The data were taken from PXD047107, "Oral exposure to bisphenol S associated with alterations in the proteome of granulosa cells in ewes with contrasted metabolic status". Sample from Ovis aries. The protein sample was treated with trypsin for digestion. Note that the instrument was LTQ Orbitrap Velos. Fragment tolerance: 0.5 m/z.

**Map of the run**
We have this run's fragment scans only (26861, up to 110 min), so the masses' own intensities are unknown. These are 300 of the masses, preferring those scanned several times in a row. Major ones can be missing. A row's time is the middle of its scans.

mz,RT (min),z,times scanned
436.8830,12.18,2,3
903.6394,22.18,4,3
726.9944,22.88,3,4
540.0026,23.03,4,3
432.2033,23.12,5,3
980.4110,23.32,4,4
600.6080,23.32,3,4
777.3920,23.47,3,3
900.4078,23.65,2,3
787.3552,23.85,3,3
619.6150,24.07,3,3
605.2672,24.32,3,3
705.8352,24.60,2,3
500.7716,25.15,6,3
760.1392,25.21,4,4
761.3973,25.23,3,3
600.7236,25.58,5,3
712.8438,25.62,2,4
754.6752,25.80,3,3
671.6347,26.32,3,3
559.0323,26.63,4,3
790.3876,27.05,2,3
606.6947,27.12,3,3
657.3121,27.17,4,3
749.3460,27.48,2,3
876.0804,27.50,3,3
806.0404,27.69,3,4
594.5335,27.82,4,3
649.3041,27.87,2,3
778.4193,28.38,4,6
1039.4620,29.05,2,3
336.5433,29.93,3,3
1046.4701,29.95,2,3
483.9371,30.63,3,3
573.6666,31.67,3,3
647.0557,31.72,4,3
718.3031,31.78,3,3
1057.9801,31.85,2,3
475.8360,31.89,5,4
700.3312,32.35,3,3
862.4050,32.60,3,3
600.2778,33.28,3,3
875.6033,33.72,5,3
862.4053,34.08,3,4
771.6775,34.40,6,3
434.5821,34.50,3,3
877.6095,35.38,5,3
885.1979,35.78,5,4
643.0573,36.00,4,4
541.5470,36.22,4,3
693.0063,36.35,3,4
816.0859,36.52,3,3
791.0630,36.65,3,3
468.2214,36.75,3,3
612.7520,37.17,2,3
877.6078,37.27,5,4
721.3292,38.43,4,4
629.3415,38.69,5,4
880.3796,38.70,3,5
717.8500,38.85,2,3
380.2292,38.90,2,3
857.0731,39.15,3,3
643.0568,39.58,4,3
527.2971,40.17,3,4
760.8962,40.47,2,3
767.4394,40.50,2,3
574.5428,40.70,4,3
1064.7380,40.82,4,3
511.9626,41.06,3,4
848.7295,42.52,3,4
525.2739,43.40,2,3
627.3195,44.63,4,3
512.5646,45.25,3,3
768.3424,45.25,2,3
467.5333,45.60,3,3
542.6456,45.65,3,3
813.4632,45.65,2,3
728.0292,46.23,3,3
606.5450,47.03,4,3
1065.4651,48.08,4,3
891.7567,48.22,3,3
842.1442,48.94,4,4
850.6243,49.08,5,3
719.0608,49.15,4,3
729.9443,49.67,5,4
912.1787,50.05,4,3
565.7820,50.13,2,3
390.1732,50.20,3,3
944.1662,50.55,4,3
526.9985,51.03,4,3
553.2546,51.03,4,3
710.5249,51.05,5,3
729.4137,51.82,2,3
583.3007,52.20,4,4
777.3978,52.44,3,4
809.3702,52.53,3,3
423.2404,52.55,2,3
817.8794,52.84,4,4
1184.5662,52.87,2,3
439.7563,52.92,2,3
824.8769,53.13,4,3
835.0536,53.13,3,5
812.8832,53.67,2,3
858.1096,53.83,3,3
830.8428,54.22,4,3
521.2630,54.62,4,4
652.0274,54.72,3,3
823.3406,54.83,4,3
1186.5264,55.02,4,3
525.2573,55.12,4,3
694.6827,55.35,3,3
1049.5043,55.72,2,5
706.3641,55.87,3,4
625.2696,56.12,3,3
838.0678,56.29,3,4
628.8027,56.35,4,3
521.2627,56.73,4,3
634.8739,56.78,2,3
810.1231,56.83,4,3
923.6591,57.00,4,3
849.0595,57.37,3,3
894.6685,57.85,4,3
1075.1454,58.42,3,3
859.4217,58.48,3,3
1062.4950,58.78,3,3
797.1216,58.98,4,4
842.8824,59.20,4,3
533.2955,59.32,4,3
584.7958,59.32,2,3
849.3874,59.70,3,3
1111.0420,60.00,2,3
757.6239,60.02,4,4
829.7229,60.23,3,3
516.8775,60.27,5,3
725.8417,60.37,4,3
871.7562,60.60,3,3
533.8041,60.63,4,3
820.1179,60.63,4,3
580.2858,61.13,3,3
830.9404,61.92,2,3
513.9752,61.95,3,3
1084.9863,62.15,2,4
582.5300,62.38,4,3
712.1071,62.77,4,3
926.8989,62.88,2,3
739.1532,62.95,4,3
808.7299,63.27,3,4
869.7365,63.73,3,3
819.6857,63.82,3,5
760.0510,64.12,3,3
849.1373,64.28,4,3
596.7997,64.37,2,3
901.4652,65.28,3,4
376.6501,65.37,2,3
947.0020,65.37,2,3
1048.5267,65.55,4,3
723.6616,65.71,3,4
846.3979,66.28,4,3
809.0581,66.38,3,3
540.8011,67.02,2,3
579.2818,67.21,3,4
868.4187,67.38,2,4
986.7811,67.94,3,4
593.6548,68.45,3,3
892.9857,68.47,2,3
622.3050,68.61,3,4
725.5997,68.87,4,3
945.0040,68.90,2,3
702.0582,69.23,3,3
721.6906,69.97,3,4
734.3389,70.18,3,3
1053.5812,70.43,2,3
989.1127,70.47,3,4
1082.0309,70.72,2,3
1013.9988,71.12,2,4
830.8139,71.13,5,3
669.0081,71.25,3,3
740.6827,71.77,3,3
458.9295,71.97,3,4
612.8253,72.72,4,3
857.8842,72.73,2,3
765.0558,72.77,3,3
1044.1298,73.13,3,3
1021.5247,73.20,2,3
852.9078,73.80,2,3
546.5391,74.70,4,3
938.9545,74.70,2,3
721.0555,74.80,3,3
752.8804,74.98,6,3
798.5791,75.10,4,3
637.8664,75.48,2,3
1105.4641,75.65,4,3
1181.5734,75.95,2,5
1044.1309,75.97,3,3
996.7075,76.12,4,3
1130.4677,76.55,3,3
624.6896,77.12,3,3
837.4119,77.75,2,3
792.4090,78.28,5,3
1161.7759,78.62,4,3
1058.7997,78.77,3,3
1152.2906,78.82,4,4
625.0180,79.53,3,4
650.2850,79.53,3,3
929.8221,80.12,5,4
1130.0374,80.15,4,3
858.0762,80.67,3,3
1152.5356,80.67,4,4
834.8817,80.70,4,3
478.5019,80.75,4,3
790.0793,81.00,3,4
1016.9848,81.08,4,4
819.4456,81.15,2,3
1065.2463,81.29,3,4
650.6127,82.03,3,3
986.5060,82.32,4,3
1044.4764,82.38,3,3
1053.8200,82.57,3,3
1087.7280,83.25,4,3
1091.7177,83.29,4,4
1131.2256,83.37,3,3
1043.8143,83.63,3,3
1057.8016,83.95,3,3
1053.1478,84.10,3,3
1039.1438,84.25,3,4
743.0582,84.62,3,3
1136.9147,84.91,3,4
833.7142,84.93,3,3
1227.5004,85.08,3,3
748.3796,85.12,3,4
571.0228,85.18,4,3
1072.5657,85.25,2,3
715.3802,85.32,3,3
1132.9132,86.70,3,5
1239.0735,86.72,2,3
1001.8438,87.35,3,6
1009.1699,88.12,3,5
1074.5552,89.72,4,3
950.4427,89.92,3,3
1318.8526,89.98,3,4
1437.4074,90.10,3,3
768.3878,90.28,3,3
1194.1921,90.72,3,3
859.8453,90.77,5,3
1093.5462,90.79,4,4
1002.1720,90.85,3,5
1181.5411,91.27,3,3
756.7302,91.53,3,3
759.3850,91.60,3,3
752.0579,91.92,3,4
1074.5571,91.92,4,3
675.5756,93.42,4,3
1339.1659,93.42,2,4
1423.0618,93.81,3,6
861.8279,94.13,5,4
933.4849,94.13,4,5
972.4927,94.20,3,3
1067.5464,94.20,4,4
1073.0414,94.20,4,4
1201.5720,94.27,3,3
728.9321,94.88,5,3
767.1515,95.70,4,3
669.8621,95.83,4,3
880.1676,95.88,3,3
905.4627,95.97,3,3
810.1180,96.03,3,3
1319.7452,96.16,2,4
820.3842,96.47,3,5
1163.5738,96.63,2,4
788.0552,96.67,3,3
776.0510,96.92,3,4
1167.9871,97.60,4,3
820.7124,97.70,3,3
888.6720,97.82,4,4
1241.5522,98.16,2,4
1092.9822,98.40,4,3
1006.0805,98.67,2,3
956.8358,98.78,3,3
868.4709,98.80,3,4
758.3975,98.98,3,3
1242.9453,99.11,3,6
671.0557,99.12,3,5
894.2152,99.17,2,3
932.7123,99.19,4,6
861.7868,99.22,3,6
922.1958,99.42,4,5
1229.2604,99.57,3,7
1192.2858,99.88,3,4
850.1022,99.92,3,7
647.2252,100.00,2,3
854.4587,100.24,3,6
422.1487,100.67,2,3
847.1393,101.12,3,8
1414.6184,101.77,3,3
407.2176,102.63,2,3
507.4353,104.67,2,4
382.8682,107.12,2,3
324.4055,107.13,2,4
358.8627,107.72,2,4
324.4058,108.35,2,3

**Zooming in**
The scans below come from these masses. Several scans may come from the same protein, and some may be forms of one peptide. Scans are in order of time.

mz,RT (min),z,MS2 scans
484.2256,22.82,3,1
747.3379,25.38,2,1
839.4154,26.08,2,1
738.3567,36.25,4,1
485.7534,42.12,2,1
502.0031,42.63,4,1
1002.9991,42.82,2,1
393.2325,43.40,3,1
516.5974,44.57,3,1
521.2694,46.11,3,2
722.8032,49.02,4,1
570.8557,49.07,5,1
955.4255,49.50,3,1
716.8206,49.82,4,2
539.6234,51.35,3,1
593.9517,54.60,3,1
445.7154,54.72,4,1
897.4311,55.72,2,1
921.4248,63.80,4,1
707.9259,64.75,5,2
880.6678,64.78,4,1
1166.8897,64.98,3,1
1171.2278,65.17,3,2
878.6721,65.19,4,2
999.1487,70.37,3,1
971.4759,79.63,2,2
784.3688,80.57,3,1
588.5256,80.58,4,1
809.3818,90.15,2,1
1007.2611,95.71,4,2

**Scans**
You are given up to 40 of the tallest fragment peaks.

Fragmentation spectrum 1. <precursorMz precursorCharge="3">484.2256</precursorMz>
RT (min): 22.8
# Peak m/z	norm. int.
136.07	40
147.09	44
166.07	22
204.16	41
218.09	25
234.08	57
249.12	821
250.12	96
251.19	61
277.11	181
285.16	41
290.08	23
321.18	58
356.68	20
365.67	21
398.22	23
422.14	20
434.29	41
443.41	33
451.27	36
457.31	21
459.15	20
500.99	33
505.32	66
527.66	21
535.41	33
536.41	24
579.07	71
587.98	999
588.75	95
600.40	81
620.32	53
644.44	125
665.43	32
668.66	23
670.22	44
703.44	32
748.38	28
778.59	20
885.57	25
ID: YIC(pam)DHQDALSSK 75% / other 25%
Assigned peaks:
- 587.98: y10^2
- 249.12: a2
- 277.11: b2
- 644.44: y11^2
- 600.40: b10-H2O^2
- 505.32: y5
- 321.18: y3
- 234.08: y2
- 620.32: y6
- 147.09: y1
- 434.29: y4
- 451.27: b3
- 443.41: y8^2
- 703.44: b5
- 748.38: y7
- 885.57: y8

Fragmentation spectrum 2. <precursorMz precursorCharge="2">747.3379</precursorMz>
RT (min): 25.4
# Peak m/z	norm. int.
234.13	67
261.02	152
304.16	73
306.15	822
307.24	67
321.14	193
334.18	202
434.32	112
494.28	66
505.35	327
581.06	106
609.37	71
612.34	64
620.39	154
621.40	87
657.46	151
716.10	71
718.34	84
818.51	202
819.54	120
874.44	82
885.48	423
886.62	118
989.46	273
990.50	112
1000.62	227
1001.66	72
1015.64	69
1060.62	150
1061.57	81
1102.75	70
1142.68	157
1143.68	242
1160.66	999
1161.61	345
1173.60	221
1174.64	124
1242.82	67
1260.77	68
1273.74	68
ID: (cam)-YIC(cam)DHQDALSSK 80% / other 20%
Assigned peaks:
- 1160.66: y10
- 306.15: a2
- 885.48: y8
- 1161.61: y10 M+1
- 505.35: y5
- 989.46: b7
- 1000.62: y9
- 1173.60: b9
- 334.18: b2
- 321.14: y3
- 620.39: y6
- 1060.62: b8
- 1174.64: b9 M+1
- 886.62: y8 M+1
- 990.50: b7 M+1
- 434.32: y4
- 581.06: y10^2
- 718.34: a5
- 874.44: b6
- 1061.57: b8 M+1
- 304.16: y3-NH3
- 1001.66: y9 M+1
- 609.37: b4
- 1260.77: b10
- 1273.74: y11
- 234.13: y2
- 494.28: b3

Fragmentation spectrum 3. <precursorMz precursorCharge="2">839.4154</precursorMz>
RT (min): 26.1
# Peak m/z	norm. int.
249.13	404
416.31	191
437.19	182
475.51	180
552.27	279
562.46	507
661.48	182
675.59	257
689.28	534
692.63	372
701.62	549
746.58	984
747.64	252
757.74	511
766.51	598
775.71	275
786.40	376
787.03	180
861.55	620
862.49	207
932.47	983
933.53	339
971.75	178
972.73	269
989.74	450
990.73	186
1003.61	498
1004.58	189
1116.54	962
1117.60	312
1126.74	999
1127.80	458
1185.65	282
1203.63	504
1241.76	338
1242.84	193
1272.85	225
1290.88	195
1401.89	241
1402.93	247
ID: YIC(cam)DHQDALSSKLK 99%
Assigned peaks:
- 1126.74: y10
- 746.58: y7
- 932.47: b7
- 1116.54: b9
- 861.55: y8
- 766.51: b13^2
- 701.62: y12^2
- 689.28: b5
- 562.46: y5
- 1203.63: b10
- 1003.61: b8
- 1127.80: y10 M+1
- 989.74: y9
- 249.13: a2
- 933.53: b7 M+1
- 1241.76: y11
- 1117.60: b9 M+1
- 1185.65: b10-H2O
- 552.27: b4
- 972.73: y9-NH3
- 675.59: y6
- 747.64: y7 M+1
- 1402.93: y12 M+1
- 1401.89: y12
- 862.49: y8 M+1
- 1242.84: y11 M+1
- 1004.58: b8 M+1
- 990.73: y9 M+1
- 437.19: b3
- 661.48: a5
- 475.51: y4
- 971.75: y9-H2O

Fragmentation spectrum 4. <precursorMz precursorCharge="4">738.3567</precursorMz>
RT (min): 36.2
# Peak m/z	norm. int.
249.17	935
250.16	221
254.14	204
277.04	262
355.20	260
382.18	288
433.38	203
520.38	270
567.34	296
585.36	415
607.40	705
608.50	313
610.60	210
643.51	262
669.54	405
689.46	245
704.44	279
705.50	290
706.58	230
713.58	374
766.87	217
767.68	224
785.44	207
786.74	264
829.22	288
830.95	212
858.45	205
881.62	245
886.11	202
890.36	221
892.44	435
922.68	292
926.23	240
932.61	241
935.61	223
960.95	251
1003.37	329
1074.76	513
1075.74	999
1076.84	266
ID: YIC(cam)DHQDALSSKLKEC(pam)C(cam)DKPVLEK 35% / other 65%
Assigned peaks:
- 249.17: a2
- 892.44: y22^3 or b22^3
- 585.36: y5
- 713.58: y6
- 1003.37: b8
- 567.34: y5-H2O
- 277.04: b2
- 689.46: b5
- 935.61: b23^3

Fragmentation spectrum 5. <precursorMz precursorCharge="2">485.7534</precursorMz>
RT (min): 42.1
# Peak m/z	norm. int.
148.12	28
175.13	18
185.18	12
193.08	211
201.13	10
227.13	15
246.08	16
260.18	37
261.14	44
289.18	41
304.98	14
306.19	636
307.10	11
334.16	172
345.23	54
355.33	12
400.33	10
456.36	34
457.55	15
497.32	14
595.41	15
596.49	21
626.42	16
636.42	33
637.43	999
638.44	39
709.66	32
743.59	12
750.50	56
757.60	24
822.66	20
ID: (cam)-YLYEVAR 85% / other 15%
Assigned peaks:
- 637.43: y5
- 306.19: a2
- 193.08: a1
- 334.16: b2
- 750.50: y6
- 345.23: y3
- 638.44: y5 M+1
- 456.36: y4-H2O
- 175.13: y1
- 497.32: b3

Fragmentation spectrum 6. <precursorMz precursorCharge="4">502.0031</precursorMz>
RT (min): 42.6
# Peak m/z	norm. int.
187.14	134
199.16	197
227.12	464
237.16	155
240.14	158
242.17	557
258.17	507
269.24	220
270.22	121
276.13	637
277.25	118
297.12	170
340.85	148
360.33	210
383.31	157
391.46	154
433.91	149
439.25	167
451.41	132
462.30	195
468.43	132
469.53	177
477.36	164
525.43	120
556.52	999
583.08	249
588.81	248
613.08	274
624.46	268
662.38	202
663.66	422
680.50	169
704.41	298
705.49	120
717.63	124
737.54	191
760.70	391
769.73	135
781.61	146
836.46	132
ID: LKPEPDTLC(pam)AEFKADEK 70% / other 30%
Assigned peaks:
- 556.52: y9^2
- 276.13: y2
- 242.17: b2
- 258.17: y2-H2O
- 663.66: y11^2
- 613.08: y10^2
- 588.81: y15^3
- 662.38: b6-H2O
- 462.30: y4
- 737.54: y6
- 469.53: y8^2
- 680.50: b6
- 391.46: b7^2 or y3
- 433.91: y7^2
- 340.85: b6^2
- 781.61: b7
- 769.73: y13^2
- 451.41: b4-NH3
- 468.43: b4

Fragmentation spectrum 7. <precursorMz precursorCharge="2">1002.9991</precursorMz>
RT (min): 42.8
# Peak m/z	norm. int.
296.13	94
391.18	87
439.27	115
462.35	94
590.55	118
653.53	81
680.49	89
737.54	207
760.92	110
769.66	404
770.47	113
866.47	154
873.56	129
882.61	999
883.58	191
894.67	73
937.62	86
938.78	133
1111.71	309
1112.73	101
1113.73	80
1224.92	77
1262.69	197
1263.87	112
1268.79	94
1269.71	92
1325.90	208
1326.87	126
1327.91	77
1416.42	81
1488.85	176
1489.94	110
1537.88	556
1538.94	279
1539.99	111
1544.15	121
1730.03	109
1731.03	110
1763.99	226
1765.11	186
ID: LKPEPDTLC(pam)AEFKADEK 75% / other 25%
Assigned peaks:
- 882.61: y15^2
- 1537.88: y13
- 769.66: y13^2
- 1111.71: y9
- 1538.94: y13 M+1
- 1763.99: y15
- 1325.90: y11
- 737.54: y6
- 1765.11: y15 M+1
- 866.47: y7
- 873.56: y15-H2O^2
- 1326.87: y11 M+1
- 1544.15: b13
- 590.55: y5
- 1731.03: b15 M+1
- 1730.03: b15
- 1112.73: y9 M+1
- 462.35: y4
- 1268.79: b11
- 1269.71: b11 M+1
- 680.49: b6
- 391.18: y3
- 937.62: y8
- 1224.92: y10
- 894.67: b8

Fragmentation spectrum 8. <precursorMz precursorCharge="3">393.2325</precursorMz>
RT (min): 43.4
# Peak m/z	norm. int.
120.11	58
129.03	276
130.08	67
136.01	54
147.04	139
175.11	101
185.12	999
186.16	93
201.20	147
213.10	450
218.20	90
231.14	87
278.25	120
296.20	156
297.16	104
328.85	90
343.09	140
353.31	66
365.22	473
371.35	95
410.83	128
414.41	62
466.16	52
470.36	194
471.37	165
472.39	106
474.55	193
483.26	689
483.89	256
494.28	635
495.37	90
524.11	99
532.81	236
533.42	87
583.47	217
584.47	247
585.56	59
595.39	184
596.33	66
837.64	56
ID: LVKELTEFAK 99%
Assigned peaks:
- 185.12: a2
- 483.26: y8^2
- 494.28: y4
- 365.22: y3
- 213.10: b2
- 129.03: y1-H2O
- 532.81: y9^2
- 583.47: b5
- 470.36: b4
- 595.39: y5
- 201.20: y2-NH3
- 343.09: b6^2
- 147.04: y1
- 218.20: y2
- 495.37: y4 M+1
- 596.33: y5 M+1
- 120.11: imm F
- 837.64: y7

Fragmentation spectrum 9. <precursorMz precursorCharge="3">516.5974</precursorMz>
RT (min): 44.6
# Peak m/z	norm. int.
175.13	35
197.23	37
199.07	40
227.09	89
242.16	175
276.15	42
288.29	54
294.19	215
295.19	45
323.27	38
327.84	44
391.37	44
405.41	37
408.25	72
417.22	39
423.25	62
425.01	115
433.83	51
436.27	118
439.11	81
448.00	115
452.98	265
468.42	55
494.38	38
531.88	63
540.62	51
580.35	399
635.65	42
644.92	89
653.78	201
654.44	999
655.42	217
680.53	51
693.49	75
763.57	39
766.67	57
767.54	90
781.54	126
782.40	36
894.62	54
ID: LKPEPDTLC(cam)AEFK 99%
Assigned peaks:
- 654.44: y5
- 655.42: y5 M+1
- 294.19: y2
- 653.78: y11^2
- 242.16: b2
- 781.54: b7
- 448.00: b8^2
- 767.54: y6
- 644.92: y11-H2O^2
- 439.11: b8-H2O^2
- 531.88: y9-H2O^2
- 423.25: y3
- 468.42: b4
- 894.62: b8
- 680.53: b6
- 327.84: y5^2
- 391.37: b7^2
- 763.57: b7-H2O
- 494.38: y4
- 405.41: y3-H2O
- 782.40: b7 M+1

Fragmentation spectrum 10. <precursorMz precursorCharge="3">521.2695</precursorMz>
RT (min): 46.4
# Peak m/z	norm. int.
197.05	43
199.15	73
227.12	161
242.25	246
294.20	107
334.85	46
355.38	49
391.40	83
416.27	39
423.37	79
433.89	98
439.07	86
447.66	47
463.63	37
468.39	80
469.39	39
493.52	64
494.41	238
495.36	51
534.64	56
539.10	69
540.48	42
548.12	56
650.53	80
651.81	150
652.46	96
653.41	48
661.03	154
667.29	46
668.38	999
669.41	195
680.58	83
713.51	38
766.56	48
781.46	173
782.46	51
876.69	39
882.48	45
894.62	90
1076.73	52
Compared with scan 9, the neutral mass is about 14.02 Da heavier. Shared peaks include scan 9's b2, b4, b6, b8, y2, y3 and y4. Moved by the same mass, divided by the ion's charge: that scan's y5 to 668.38, y5^2 to 334.85, y11^2 to 661.03.
ID: LKPEPDTLC(pam)AEFK 90%
Assigned peaks:
- 668.38: y5
- 242.25: b2
- 494.41: y4
- 669.41: y5 M+1
- 781.46: y6 or b7
- 661.03: y11^2
- 651.81: y11-H2O^2
- 294.20: y2
- 894.62: b8
- 439.07: b8-H2O^2
- 391.40: y6^2 or b7^2
- 680.58: b6
- 468.39: b4
- 423.37: y3
- 548.12: y9^2
- 495.36: y4 M+1
- 334.85: y5^2
- 882.48: y7

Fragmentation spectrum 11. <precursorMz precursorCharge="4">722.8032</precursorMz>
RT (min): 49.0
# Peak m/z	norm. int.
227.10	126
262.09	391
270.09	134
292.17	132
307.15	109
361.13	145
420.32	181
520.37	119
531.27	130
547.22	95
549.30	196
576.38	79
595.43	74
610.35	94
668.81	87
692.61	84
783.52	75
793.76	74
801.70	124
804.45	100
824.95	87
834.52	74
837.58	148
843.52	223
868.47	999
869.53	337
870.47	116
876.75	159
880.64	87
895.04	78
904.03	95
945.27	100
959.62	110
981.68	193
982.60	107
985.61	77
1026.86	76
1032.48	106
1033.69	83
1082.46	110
ID: TC(cam)VADESHAGC(cam)DKSLHTLFGDELC(cam)K, carrying a calcium ion in place of two protons (+37.947 Da) at an undetermined site 40% / other 60%
Assigned peaks:
- 868.47: y7
- 262.09: b2
- 869.53: y7 M+1
- 843.52: y22^3
- 549.30: y4
- 420.32: y3
- 876.75: y23^3
- 361.13: b3
- 531.27: y4-H2O
- 1082.46: y9
- 307.15: y2
- 547.22: b5
- 904.03: b16^2
- 610.35: y10^2
- 895.04: b16-H2O^2

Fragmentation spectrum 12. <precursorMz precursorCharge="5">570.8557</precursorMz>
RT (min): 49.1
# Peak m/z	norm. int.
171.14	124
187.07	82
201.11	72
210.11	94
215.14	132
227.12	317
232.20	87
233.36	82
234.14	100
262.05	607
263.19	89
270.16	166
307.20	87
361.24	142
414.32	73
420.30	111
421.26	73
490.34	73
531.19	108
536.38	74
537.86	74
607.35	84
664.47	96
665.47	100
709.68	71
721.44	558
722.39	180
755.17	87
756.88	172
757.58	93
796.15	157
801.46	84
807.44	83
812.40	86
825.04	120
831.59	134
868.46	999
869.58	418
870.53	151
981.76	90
ID: TC(cam)VADESHAGC(cam)DKSLHTLFGDELC(cam)K 90%
Assigned peaks:
- 868.46: y7
- 262.05: b2
- 721.44: y6
- 869.58: y7 M+1
- 722.39: y6 M+1
- 361.24: b3
- 420.30: y3
- 234.14: a2
- 664.47: y5
- 307.20: y2
- 807.44: b15-H2O^2 or y21^3
- 414.32: b4-H2O

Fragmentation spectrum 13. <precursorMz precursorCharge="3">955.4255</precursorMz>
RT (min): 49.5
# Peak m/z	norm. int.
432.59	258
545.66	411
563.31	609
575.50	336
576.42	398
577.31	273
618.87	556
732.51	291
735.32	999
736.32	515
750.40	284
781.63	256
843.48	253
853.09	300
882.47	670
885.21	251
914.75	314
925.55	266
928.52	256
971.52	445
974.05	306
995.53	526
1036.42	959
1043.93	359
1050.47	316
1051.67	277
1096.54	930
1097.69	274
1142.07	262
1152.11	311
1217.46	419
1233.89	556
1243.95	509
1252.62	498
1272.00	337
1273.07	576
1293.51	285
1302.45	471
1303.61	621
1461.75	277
ID: TC(cam)VADESHAGC(cam)DKSLHTLFGDELC(pam)K 70% / other 30%
Assigned peaks:
- 735.32: y6
- 1096.54: y9
- 882.47: y7
- 1303.61: b12
- 563.31: y4
- 995.53: y8
- 736.32: y6 M+1
- 1252.62: y22^2
- 1302.45: y23^2
- 971.52: b9
- 1217.46: y21^2
- 1097.69: y9 M+1
- 781.63: y13^2
- 885.21: b16^2

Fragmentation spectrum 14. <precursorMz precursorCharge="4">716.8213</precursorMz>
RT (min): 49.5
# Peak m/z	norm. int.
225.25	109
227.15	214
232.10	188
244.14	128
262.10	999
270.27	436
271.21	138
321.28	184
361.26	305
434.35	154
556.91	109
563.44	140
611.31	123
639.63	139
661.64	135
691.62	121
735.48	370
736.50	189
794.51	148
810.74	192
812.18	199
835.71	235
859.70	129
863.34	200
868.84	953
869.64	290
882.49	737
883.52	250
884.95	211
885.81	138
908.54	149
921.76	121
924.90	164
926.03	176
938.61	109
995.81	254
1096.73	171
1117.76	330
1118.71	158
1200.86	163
ID: TC(cam)VADESHAGC(cam)DKSLHTLFGDELC(pam)K 40% / other 60%
Assigned peaks:
- 262.10: b2
- 868.84: y23^3
- 882.49: y7
- 735.48: y6
- 361.26: b3
- 883.52: y7 M+1
- 835.71: y22^3
- 884.95: b16^2
- 812.18: y21^3
- 736.50: y6 M+1
- 321.28: y2
- 1096.73: y9
- 434.35: y3
- 563.44: y4
- 244.14: b2-H2O
- 938.61: y16-H2O^2

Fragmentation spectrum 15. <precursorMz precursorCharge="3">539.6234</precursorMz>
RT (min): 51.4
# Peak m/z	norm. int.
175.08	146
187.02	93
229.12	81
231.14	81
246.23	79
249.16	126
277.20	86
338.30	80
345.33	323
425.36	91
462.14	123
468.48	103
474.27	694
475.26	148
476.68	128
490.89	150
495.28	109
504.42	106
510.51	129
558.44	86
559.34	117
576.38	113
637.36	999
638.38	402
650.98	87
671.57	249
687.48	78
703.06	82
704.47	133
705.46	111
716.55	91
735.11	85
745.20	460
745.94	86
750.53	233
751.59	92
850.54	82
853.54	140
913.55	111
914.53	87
ID: (cam)-KFWGKYLYEVAR 35% / KFWGK(cam)YLYEVAR 25% / K(cam)FWGKYLYEVAR 5% / other 35%
Positional isomers that this scan does not fully resolve.
Assigned peaks (first sequence):
- 637.36: y5
- 474.27: y4
- 638.38: y5 M+1
- 345.33: y3
- 750.53: y6
- 490.89: b7^2
- 475.26: y4 M+1
- 175.08: y1
- 704.47: b5
- 559.34: b4-NH3
- 576.38: b4
- 913.55: y7
- 751.59: y6 M+1
- 425.36: b6-H2O^2 or b9^3
- 716.55: y11^2
- 558.44: b4-H2O
- 850.54: b6-NH3
- 246.23: y2
- 687.48: b5-NH3

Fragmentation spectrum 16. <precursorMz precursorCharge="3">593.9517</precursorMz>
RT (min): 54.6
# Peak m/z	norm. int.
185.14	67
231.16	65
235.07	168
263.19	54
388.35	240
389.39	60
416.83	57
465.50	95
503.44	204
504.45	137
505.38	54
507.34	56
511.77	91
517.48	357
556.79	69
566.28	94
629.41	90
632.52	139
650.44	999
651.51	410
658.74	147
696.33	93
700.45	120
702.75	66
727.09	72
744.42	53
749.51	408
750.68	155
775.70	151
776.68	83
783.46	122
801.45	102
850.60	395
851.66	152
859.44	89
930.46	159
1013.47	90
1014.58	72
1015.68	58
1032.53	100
ID: DDPHAC(cam)YATVFDKLK 99%
Assigned peaks:
- 650.44: y5
- 651.51: y5 M+1
- 749.51: y6
- 850.60: y7
- 517.48: y13^3
- 388.35: y3
- 503.44: y4
- 930.46: b8
- 750.68: y6 M+1
- 851.66: y7 M+1
- 775.70: y13^2
- 658.74: y11^2
- 632.52: y5-H2O
- 696.33: b6
- 1013.47: b9-H2O
- 859.44: b7
- 727.09: y12^2
- 1014.58: b9-H2O M+1
- 556.79: b10-H2O^2
- 231.16: b2
- 389.39: y3 M+1
- 416.83: y7-H2O^2
- 507.34: b9-H2O^2

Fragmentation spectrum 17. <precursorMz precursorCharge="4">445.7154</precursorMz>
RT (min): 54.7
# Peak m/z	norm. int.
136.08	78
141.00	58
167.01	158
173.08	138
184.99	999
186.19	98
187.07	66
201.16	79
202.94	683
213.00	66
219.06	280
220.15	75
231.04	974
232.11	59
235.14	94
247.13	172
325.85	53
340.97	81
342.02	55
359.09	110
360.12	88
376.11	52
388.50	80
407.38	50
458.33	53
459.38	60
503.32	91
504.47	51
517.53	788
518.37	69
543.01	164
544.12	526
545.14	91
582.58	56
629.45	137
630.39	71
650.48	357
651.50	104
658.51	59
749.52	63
The same neutral mass as scan 16, at another charge and at about the same time. Shared peaks include that scan's b2, y3, y4, y5, y6, y11^2 and y13^3.
ID: DDPHAC(cam)YATVFDKLK 98%
Assigned peaks:
- 231.04: b2
- 517.53: y13^3
- 202.94: a2
- 650.48: y5
- 543.01: y9^2
- 651.50: y5 M+1
- 503.32: y4
- 388.50: y3
- 136.08: imm Y
- 213.00: b2-H2O
- 749.52: y6
- 658.51: y11^2
- 325.85: y5^2

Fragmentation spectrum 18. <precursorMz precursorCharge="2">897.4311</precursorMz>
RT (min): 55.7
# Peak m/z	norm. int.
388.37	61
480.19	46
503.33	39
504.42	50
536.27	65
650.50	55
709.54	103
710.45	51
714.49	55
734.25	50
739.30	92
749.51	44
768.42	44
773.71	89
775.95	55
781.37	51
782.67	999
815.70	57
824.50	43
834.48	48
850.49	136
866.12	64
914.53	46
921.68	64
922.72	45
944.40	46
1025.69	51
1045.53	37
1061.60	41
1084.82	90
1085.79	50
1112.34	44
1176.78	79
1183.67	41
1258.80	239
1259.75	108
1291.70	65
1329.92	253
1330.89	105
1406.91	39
Against scan 16, this peptide measures about 14.01 Da heavier. The peaks in common include scan 16's y3, y4, y5, y6 and y7. Shifted by that mass, divided by the ion's charge: that scan's b8 to 944.40, y12^2 to 734.25, y13^2 to 782.67.
ID: DDPHAC(pam)YATVFDKLK 90%
Assigned peaks:
- 782.67: y13^2
- 1329.92: y11
- 1258.80: y10
- 850.49: y7
- 1259.75: y10 M+1
- 1330.89: y11 M+1
- 1084.82: y9
- 773.71: y13-H2O^2
- 1291.70: b11
- 536.27: b5
- 921.68: y8
- 388.37: y3
- 650.50: y5
- 734.25: y12^2
- 1085.79: y9 M+1
- 944.40: b8
- 922.72: y8 M+1
- 749.51: y6
- 1406.91: b12
- 503.33: y4
- 1045.53: b9

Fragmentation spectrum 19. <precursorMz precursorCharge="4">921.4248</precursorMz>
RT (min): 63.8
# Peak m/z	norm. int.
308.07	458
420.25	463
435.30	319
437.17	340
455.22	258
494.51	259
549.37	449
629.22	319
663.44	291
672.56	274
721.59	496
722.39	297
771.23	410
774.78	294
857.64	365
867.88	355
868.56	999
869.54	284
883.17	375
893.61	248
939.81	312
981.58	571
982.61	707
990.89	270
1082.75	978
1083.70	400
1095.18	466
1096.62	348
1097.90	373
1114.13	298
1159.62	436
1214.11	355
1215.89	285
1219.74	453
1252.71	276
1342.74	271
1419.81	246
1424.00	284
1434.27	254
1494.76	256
ID: no confident match

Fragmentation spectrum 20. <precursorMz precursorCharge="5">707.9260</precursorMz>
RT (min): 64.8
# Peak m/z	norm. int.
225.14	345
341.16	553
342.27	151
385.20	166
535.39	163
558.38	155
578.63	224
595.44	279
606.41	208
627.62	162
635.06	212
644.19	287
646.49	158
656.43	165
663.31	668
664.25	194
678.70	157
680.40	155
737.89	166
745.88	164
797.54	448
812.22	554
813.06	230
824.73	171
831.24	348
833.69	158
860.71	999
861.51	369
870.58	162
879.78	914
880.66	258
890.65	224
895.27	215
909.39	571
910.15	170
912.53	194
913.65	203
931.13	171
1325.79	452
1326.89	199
ID: SHC(cam)IAEVDKDAVPENLPPLTADFAEDKEVC(cam)K with a calcium ion in place of two protons (+37.947 Da) (unlocalised) 40% / other 60%
Assigned peaks:
- 860.71: y15^2
- 663.31: y5
- 909.39: b16^2
- 812.22: y14^2
- 1325.79: b12
- 797.54: b7
- 225.14: b2
- 578.63: b10^2
- 890.65: y7-NH3
- 1326.89: b12 M+1
- 912.53: b8
- 664.25: y5 M+1
- 385.20: b3
- 737.89: y19^3
- 656.43: y11^2
- 535.39: y4
- 646.49: y5-NH3
- 680.40: b6-H2O

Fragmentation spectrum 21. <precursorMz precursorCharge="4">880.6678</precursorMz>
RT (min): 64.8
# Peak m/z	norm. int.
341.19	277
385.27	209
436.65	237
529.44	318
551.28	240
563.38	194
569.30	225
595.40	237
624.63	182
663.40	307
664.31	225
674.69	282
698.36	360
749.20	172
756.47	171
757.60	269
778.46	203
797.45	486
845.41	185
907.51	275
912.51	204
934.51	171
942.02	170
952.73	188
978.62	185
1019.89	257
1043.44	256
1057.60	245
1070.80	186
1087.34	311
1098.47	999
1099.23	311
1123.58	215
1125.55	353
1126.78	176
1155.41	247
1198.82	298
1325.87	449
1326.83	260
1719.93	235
ID: SHC(cam)IAEVDKDAVPENLPPLTADFAEDKEVC(cam)K with a sodium ion in place of a proton (+21.982 Da); the site is not settled 40% / other 60%
Assigned peaks:
- 797.45: b7
- 698.36: b6
- 1125.55: y9
- 1087.34: y19^2
- 663.40: y5
- 674.69: b12^2
- 907.51: y7
- 551.28: b5-H2O
- 1719.93: y15
- 569.30: b5
- 385.27: b3
- 778.46: y6
- 563.38: y9^2 or b15^3
- 978.62: y8
- 934.51: b8

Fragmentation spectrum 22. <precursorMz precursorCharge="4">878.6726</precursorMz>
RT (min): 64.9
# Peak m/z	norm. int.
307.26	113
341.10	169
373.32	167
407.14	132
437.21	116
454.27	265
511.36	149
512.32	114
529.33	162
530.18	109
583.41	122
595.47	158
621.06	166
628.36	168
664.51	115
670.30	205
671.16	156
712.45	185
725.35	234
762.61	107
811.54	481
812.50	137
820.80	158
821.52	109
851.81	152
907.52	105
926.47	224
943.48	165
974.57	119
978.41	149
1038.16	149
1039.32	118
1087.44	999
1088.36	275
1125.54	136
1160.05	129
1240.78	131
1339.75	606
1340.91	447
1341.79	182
ID: SHC(pam)IAEVDKDAVPENLPPLTADFAEDKEVC(cam)K 35% / other 65%
Assigned peaks:
- 1087.44: y19^2
- 1339.75: b12
- 811.54: b7
- 1340.91: b12 M+1
- 454.27: y7^2
- 725.35: y19^3
- 926.47: b8
- 712.45: b6
- 621.06: b11^2 or y10^2
- 978.41: y8
- 812.50: b7 M+1
- 1125.54: y9
- 1240.78: y10 or b11
- 583.41: b5
- 307.26: y2
- 907.52: y7

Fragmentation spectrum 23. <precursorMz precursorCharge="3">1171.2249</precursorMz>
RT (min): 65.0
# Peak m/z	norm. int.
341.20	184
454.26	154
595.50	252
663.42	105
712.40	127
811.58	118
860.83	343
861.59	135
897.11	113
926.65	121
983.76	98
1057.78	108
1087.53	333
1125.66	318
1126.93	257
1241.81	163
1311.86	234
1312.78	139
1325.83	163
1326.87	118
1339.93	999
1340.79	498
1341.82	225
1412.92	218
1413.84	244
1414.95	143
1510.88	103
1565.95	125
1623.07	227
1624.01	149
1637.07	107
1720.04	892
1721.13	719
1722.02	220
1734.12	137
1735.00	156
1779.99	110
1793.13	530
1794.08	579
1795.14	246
ID: SHC(pam)IAEVDKDAVPENLPPLTADFAEDKEVC(cam)K 35% / other 65%
Assigned peaks:
- 1339.93: b12
- 1720.04: y15
- 1721.13: y15 M+1
- 1794.08: b16 M+1
- 1793.13: b16
- 1340.79: b12 M+1
- 860.83: y15^2
- 1125.66: y9
- 1311.86: y11
- 1623.07: y14
- 1412.92: y12
- 1624.01: y14 M+1
- 1312.78: y11 M+1
- 1565.95: b14
- 926.65: b8
- 811.58: b7
- 897.11: b16^2
- 663.42: b18^3 or y5

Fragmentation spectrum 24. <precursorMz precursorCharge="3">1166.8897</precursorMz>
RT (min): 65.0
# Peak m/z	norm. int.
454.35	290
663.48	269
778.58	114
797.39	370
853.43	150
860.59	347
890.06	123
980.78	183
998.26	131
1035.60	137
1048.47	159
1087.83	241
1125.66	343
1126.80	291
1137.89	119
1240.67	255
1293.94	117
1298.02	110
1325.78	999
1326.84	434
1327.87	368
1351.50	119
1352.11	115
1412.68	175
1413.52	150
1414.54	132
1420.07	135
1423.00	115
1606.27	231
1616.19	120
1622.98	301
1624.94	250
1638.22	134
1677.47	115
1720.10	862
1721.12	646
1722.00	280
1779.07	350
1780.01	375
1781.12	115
ID: SHC(cam)IAEVDKDAVPENLPPLTADFAEDKEVC(cam)K via the M+1 peak 70% / SHC(cam)IAEVDKDAVPEN(deam)LPPLTADFAEDKEVC(cam)K 15% / other 15%
The 1 Da shift has two readings: isotope or deamidation.
Assigned peaks (first sequence):
- 1325.78: b12
- 1720.10: y15
- 1721.12: y15 M+1
- 1326.84: b12 M+1
- 1780.01: b16 M+1
- 797.39: b7
- 1779.07: b16
- 860.59: y15^2
- 1125.66: y9
- 1622.98: y14
- 1126.80: y9 M+1
- 454.35: y7^2
- 663.48: y5
- 1240.67: y10
- 1412.68: y12
- 1413.52: y12 M+1
- 890.06: b16^2
- 1137.89: y30^3
- 1351.50: y24^2
- 1293.94: y23^2
- 1423.00: b13
- 1352.11: b25-H2O^2 or b25-NH3^2
- 778.58: y6

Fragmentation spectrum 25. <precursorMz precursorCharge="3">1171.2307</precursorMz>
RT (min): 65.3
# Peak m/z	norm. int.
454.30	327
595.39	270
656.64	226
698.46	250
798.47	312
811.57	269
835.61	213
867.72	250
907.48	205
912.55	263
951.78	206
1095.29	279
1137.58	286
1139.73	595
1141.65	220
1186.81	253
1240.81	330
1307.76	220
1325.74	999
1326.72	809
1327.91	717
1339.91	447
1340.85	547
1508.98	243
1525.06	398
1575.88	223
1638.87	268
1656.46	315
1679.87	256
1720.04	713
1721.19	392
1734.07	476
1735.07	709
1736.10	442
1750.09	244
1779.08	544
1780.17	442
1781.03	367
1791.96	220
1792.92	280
ID: unknown

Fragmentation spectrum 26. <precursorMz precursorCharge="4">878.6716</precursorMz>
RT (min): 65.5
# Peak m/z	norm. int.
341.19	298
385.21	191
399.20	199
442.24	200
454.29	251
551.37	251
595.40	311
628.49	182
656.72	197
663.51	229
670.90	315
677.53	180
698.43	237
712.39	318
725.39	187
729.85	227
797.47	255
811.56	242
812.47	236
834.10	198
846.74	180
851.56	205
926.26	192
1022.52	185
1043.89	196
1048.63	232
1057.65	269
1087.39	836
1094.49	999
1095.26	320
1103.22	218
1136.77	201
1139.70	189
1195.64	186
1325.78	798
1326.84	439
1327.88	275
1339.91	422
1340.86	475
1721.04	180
ID: SHC(cam)IAEVDKDAVPENLPPLTADFAEDKEVC(pam)K 30% / other 70%
Assigned peaks:
- 1094.49: y19^2 or b20^2
- 1325.78: y11 or b12
- 797.47: b7
- 551.37: b5-H2O
- 698.43: b6
- 663.51: b12^2 or y11^2
- 729.85: y19^3 or b20^3
- 399.20: b7^2
- 1043.89: b19^2
- 385.21: b3
- 1139.70: y9
- 1022.52: b9-H2O
- 677.53: y5

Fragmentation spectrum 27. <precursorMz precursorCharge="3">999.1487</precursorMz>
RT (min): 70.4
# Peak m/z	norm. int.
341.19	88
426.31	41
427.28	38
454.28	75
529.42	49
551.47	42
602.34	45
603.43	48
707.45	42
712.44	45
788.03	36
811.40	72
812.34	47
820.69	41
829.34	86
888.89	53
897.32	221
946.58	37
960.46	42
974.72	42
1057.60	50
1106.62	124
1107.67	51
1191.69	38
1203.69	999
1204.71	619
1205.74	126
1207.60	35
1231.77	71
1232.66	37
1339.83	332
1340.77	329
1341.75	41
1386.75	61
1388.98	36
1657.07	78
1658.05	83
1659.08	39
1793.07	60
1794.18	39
ID: SHC(pam)IAEVDKDAVPENLPPLTADFAEDK 35% / other 65%
Assigned peaks:
- 1203.69: y11
- 1204.71: y11 M+1
- 1339.83: b12
- 1340.77: b12 M+1
- 897.32: b16^2
- 1106.62: y10
- 829.34: y15^2
- 1658.05: y15 M+1
- 1657.07: y15
- 811.40: b7
- 1793.07: b16
- 1107.67: y10 M+1
- 812.34: b7 M+1
- 602.34: y11^2
- 712.44: b6
- 1794.18: b16 M+1

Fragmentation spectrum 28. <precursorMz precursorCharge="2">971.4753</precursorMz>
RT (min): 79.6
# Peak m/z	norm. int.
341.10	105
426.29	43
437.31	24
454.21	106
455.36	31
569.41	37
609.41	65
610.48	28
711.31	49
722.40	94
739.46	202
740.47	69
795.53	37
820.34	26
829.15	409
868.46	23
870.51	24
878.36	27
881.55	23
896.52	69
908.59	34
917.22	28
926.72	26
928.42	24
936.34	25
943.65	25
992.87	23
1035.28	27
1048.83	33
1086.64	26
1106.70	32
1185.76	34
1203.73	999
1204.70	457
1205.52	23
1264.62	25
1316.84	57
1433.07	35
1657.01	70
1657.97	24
ID: DAVPENLPPLTADFAEDK 90%
Assigned peaks:
- 1203.73: y11
- 1204.70: y11 M+1
- 829.15: y15^2
- 739.46: b7
- 722.40: b7-NH3
- 1657.01: y15
- 896.52: y8
- 740.47: b7 M+1
- 795.53: y7
- 1185.76: y11-H2O
- 1106.70: y10
- 1657.97: y15 M+1

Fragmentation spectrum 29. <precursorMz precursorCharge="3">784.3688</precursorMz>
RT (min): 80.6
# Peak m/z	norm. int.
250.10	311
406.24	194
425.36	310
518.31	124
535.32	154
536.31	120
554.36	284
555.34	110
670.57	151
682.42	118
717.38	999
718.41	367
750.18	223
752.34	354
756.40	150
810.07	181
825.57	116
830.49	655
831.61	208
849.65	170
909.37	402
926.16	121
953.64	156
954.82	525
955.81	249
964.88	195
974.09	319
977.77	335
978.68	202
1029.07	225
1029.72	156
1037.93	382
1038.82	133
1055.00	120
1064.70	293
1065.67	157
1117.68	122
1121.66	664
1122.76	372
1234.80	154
ID: no confident match

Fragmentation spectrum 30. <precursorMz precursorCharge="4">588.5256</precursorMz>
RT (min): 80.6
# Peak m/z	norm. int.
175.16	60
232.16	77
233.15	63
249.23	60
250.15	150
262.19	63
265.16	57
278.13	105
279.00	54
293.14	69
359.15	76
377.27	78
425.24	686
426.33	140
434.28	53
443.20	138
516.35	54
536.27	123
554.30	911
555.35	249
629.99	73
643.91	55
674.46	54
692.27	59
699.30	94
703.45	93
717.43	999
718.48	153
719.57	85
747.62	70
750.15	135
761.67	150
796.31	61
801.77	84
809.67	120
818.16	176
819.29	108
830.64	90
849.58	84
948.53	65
ID: unassigned

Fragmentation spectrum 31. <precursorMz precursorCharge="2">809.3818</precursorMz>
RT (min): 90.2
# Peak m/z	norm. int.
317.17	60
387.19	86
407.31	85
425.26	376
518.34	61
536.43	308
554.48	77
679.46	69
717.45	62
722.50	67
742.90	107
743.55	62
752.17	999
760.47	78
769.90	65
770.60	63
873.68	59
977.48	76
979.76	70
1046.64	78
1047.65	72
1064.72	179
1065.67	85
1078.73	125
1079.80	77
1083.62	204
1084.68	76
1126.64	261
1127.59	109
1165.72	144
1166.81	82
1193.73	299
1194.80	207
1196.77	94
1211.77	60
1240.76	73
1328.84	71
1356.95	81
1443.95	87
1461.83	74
ID: DVFLGSFLYEYSR plus a sodium ion in place of a proton (+21.982 Da), site not determined 90%
Assigned peaks:
- 425.26: y3
- 536.43: b5-H2O
- 1193.73: b10
- 1194.80: b10 M+1
- 1064.72: y8 or b9
- 1165.72: a10
- 1443.95: b12
- 1356.95: b11
- 760.47: a7
- 1328.84: a11
- 770.60: b7-H2O
- 717.45: y5
- 873.68: a8

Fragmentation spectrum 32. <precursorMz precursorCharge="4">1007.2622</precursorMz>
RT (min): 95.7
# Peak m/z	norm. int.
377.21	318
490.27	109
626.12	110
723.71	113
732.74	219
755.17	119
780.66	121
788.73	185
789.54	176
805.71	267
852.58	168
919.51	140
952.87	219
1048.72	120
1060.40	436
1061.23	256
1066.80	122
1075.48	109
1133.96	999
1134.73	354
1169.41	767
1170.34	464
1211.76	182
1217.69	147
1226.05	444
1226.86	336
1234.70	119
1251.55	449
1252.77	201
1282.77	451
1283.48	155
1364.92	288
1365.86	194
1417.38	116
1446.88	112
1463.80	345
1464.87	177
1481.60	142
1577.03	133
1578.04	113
ID: FNDLGEENFQGLVLIAFSQYLQQC(cam)PFDEHVKLVK 90%
Assigned peaks:
- 1133.96: y18^2
- 1169.41: y19^2
- 1251.55: b11
- 1226.05: y20^2
- 1060.40: y17^2
- 1463.80: b13
- 377.21: b3
- 952.87: y15^2
- 1211.76: y10
- 1464.87: b13 M+1
- 852.58: y7
- 919.51: b8
- 490.27: b4

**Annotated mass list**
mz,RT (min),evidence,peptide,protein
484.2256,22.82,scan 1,YIC(pam)DHQDALSSK (uncertain),"ALB, if the peptide is right"
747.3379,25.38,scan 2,(cam)-YIC(cam)DHQDALSSK (uncertain),"ALB, if the peptide is right"
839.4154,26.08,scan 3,YIC(cam)DHQDALSSKLK,ALB
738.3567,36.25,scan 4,YIC(cam)DHQDALSSKLKEC(pam)C(cam)DKPVLEK (only a guess),"ALB, if the peptide is right"
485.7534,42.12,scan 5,(cam)-YLYEVAR,ALB
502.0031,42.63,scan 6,LKPEPDTLC(pam)AEFKADEK (uncertain),"ALB, if the peptide is right"
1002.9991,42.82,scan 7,LKPEPDTLC(pam)AEFKADEK (uncertain),"ALB, if the peptide is right"
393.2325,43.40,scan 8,LVKELTEFAK,ALB
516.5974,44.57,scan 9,LKPEPDTLC(cam)AEFK,ALB
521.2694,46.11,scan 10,LKPEPDTLC(pam)AEFK,ALB
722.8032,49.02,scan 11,TC(cam)VADESHAGC(cam)DKSLHTLFGDELC(cam)K + a calcium ion in place of two protons (+37.947 Da) (site open) (only a guess),"ALB, if the peptide is right"
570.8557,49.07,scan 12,TC(cam)VADESHAGC(cam)DKSLHTLFGDELC(cam)K,ALB
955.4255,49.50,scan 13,TC(cam)VADESHAGC(cam)DKSLHTLFGDELC(pam)K (uncertain),"ALB, if the peptide is right"
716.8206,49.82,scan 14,TC(cam)VADESHAGC(cam)DKSLHTLFGDELC(pam)K (only a guess),"ALB, if the peptide is right"
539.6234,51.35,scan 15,(cam)-KFWGKYLYEVAR (only a guess),"ALB, if the peptide is right"
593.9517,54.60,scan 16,DDPHAC(cam)YATVFDKLK,a variant or close relative of ALB
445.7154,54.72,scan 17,DDPHAC(cam)YATVFDKLK,a variant or close relative of ALB
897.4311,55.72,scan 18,DDPHAC(pam)YATVFDKLK,a variant or close relative of ALB
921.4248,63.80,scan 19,unassigned,-
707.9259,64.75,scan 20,"SHC(cam)IAEVDKDAVPENLPPLTADFAEDKEVC(cam)K and a calcium ion in place of two protons (+37.947 Da), position not fixed by the fragments (only a guess)","ALB, if the peptide is right"
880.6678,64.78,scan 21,SHC(cam)IAEVDKDAVPENLPPLTADFAEDKEVC(cam)K with a sodium ion in place of a proton (+21.982 Da) (unlocalised) (only a guess),"ALB, if the peptide is right"
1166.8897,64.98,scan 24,SHC(cam)IAEVDKDAVPENLPPLTADFAEDKEVC(cam)K via the M+1 peak (uncertain),ALB
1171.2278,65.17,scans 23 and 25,SHC(pam)IAEVDKDAVPENLPPLTADFAEDKEVC(cam)K (only a guess),"ALB, if the peptide is right"
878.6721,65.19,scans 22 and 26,SHC(pam)IAEVDKDAVPENLPPLTADFAEDKEVC(cam)K (only a guess),"ALB, if the peptide is right"
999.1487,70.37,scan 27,SHC(pam)IAEVDKDAVPENLPPLTADFAEDK (only a guess),"ALB, if the peptide is right"
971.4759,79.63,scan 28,DAVPENLPPLTADFAEDK,ALB
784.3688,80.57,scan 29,unassigned,-
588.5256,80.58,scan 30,unassigned,-
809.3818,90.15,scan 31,"DVFLGSFLYEYSR and a sodium ion in place of a proton (+21.982 Da), position not fixed by the fragments",ALB
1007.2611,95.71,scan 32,FNDLGEENFQGLVLIAFSQYLQQC(cam)PFDEHVKLVK,ALB

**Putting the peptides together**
- Scans 3, 5, 8, 9, 10, 12, 16, 17, 18, 24, 28, 31 and 32: 10 peptides of Albumin (ALB, P14639) or of its close relatives. Scans 1, 2, 4, 6, 7, 11, 13, 14, 15, 20, 21, 22, 23, 26 and 27 may belong here too.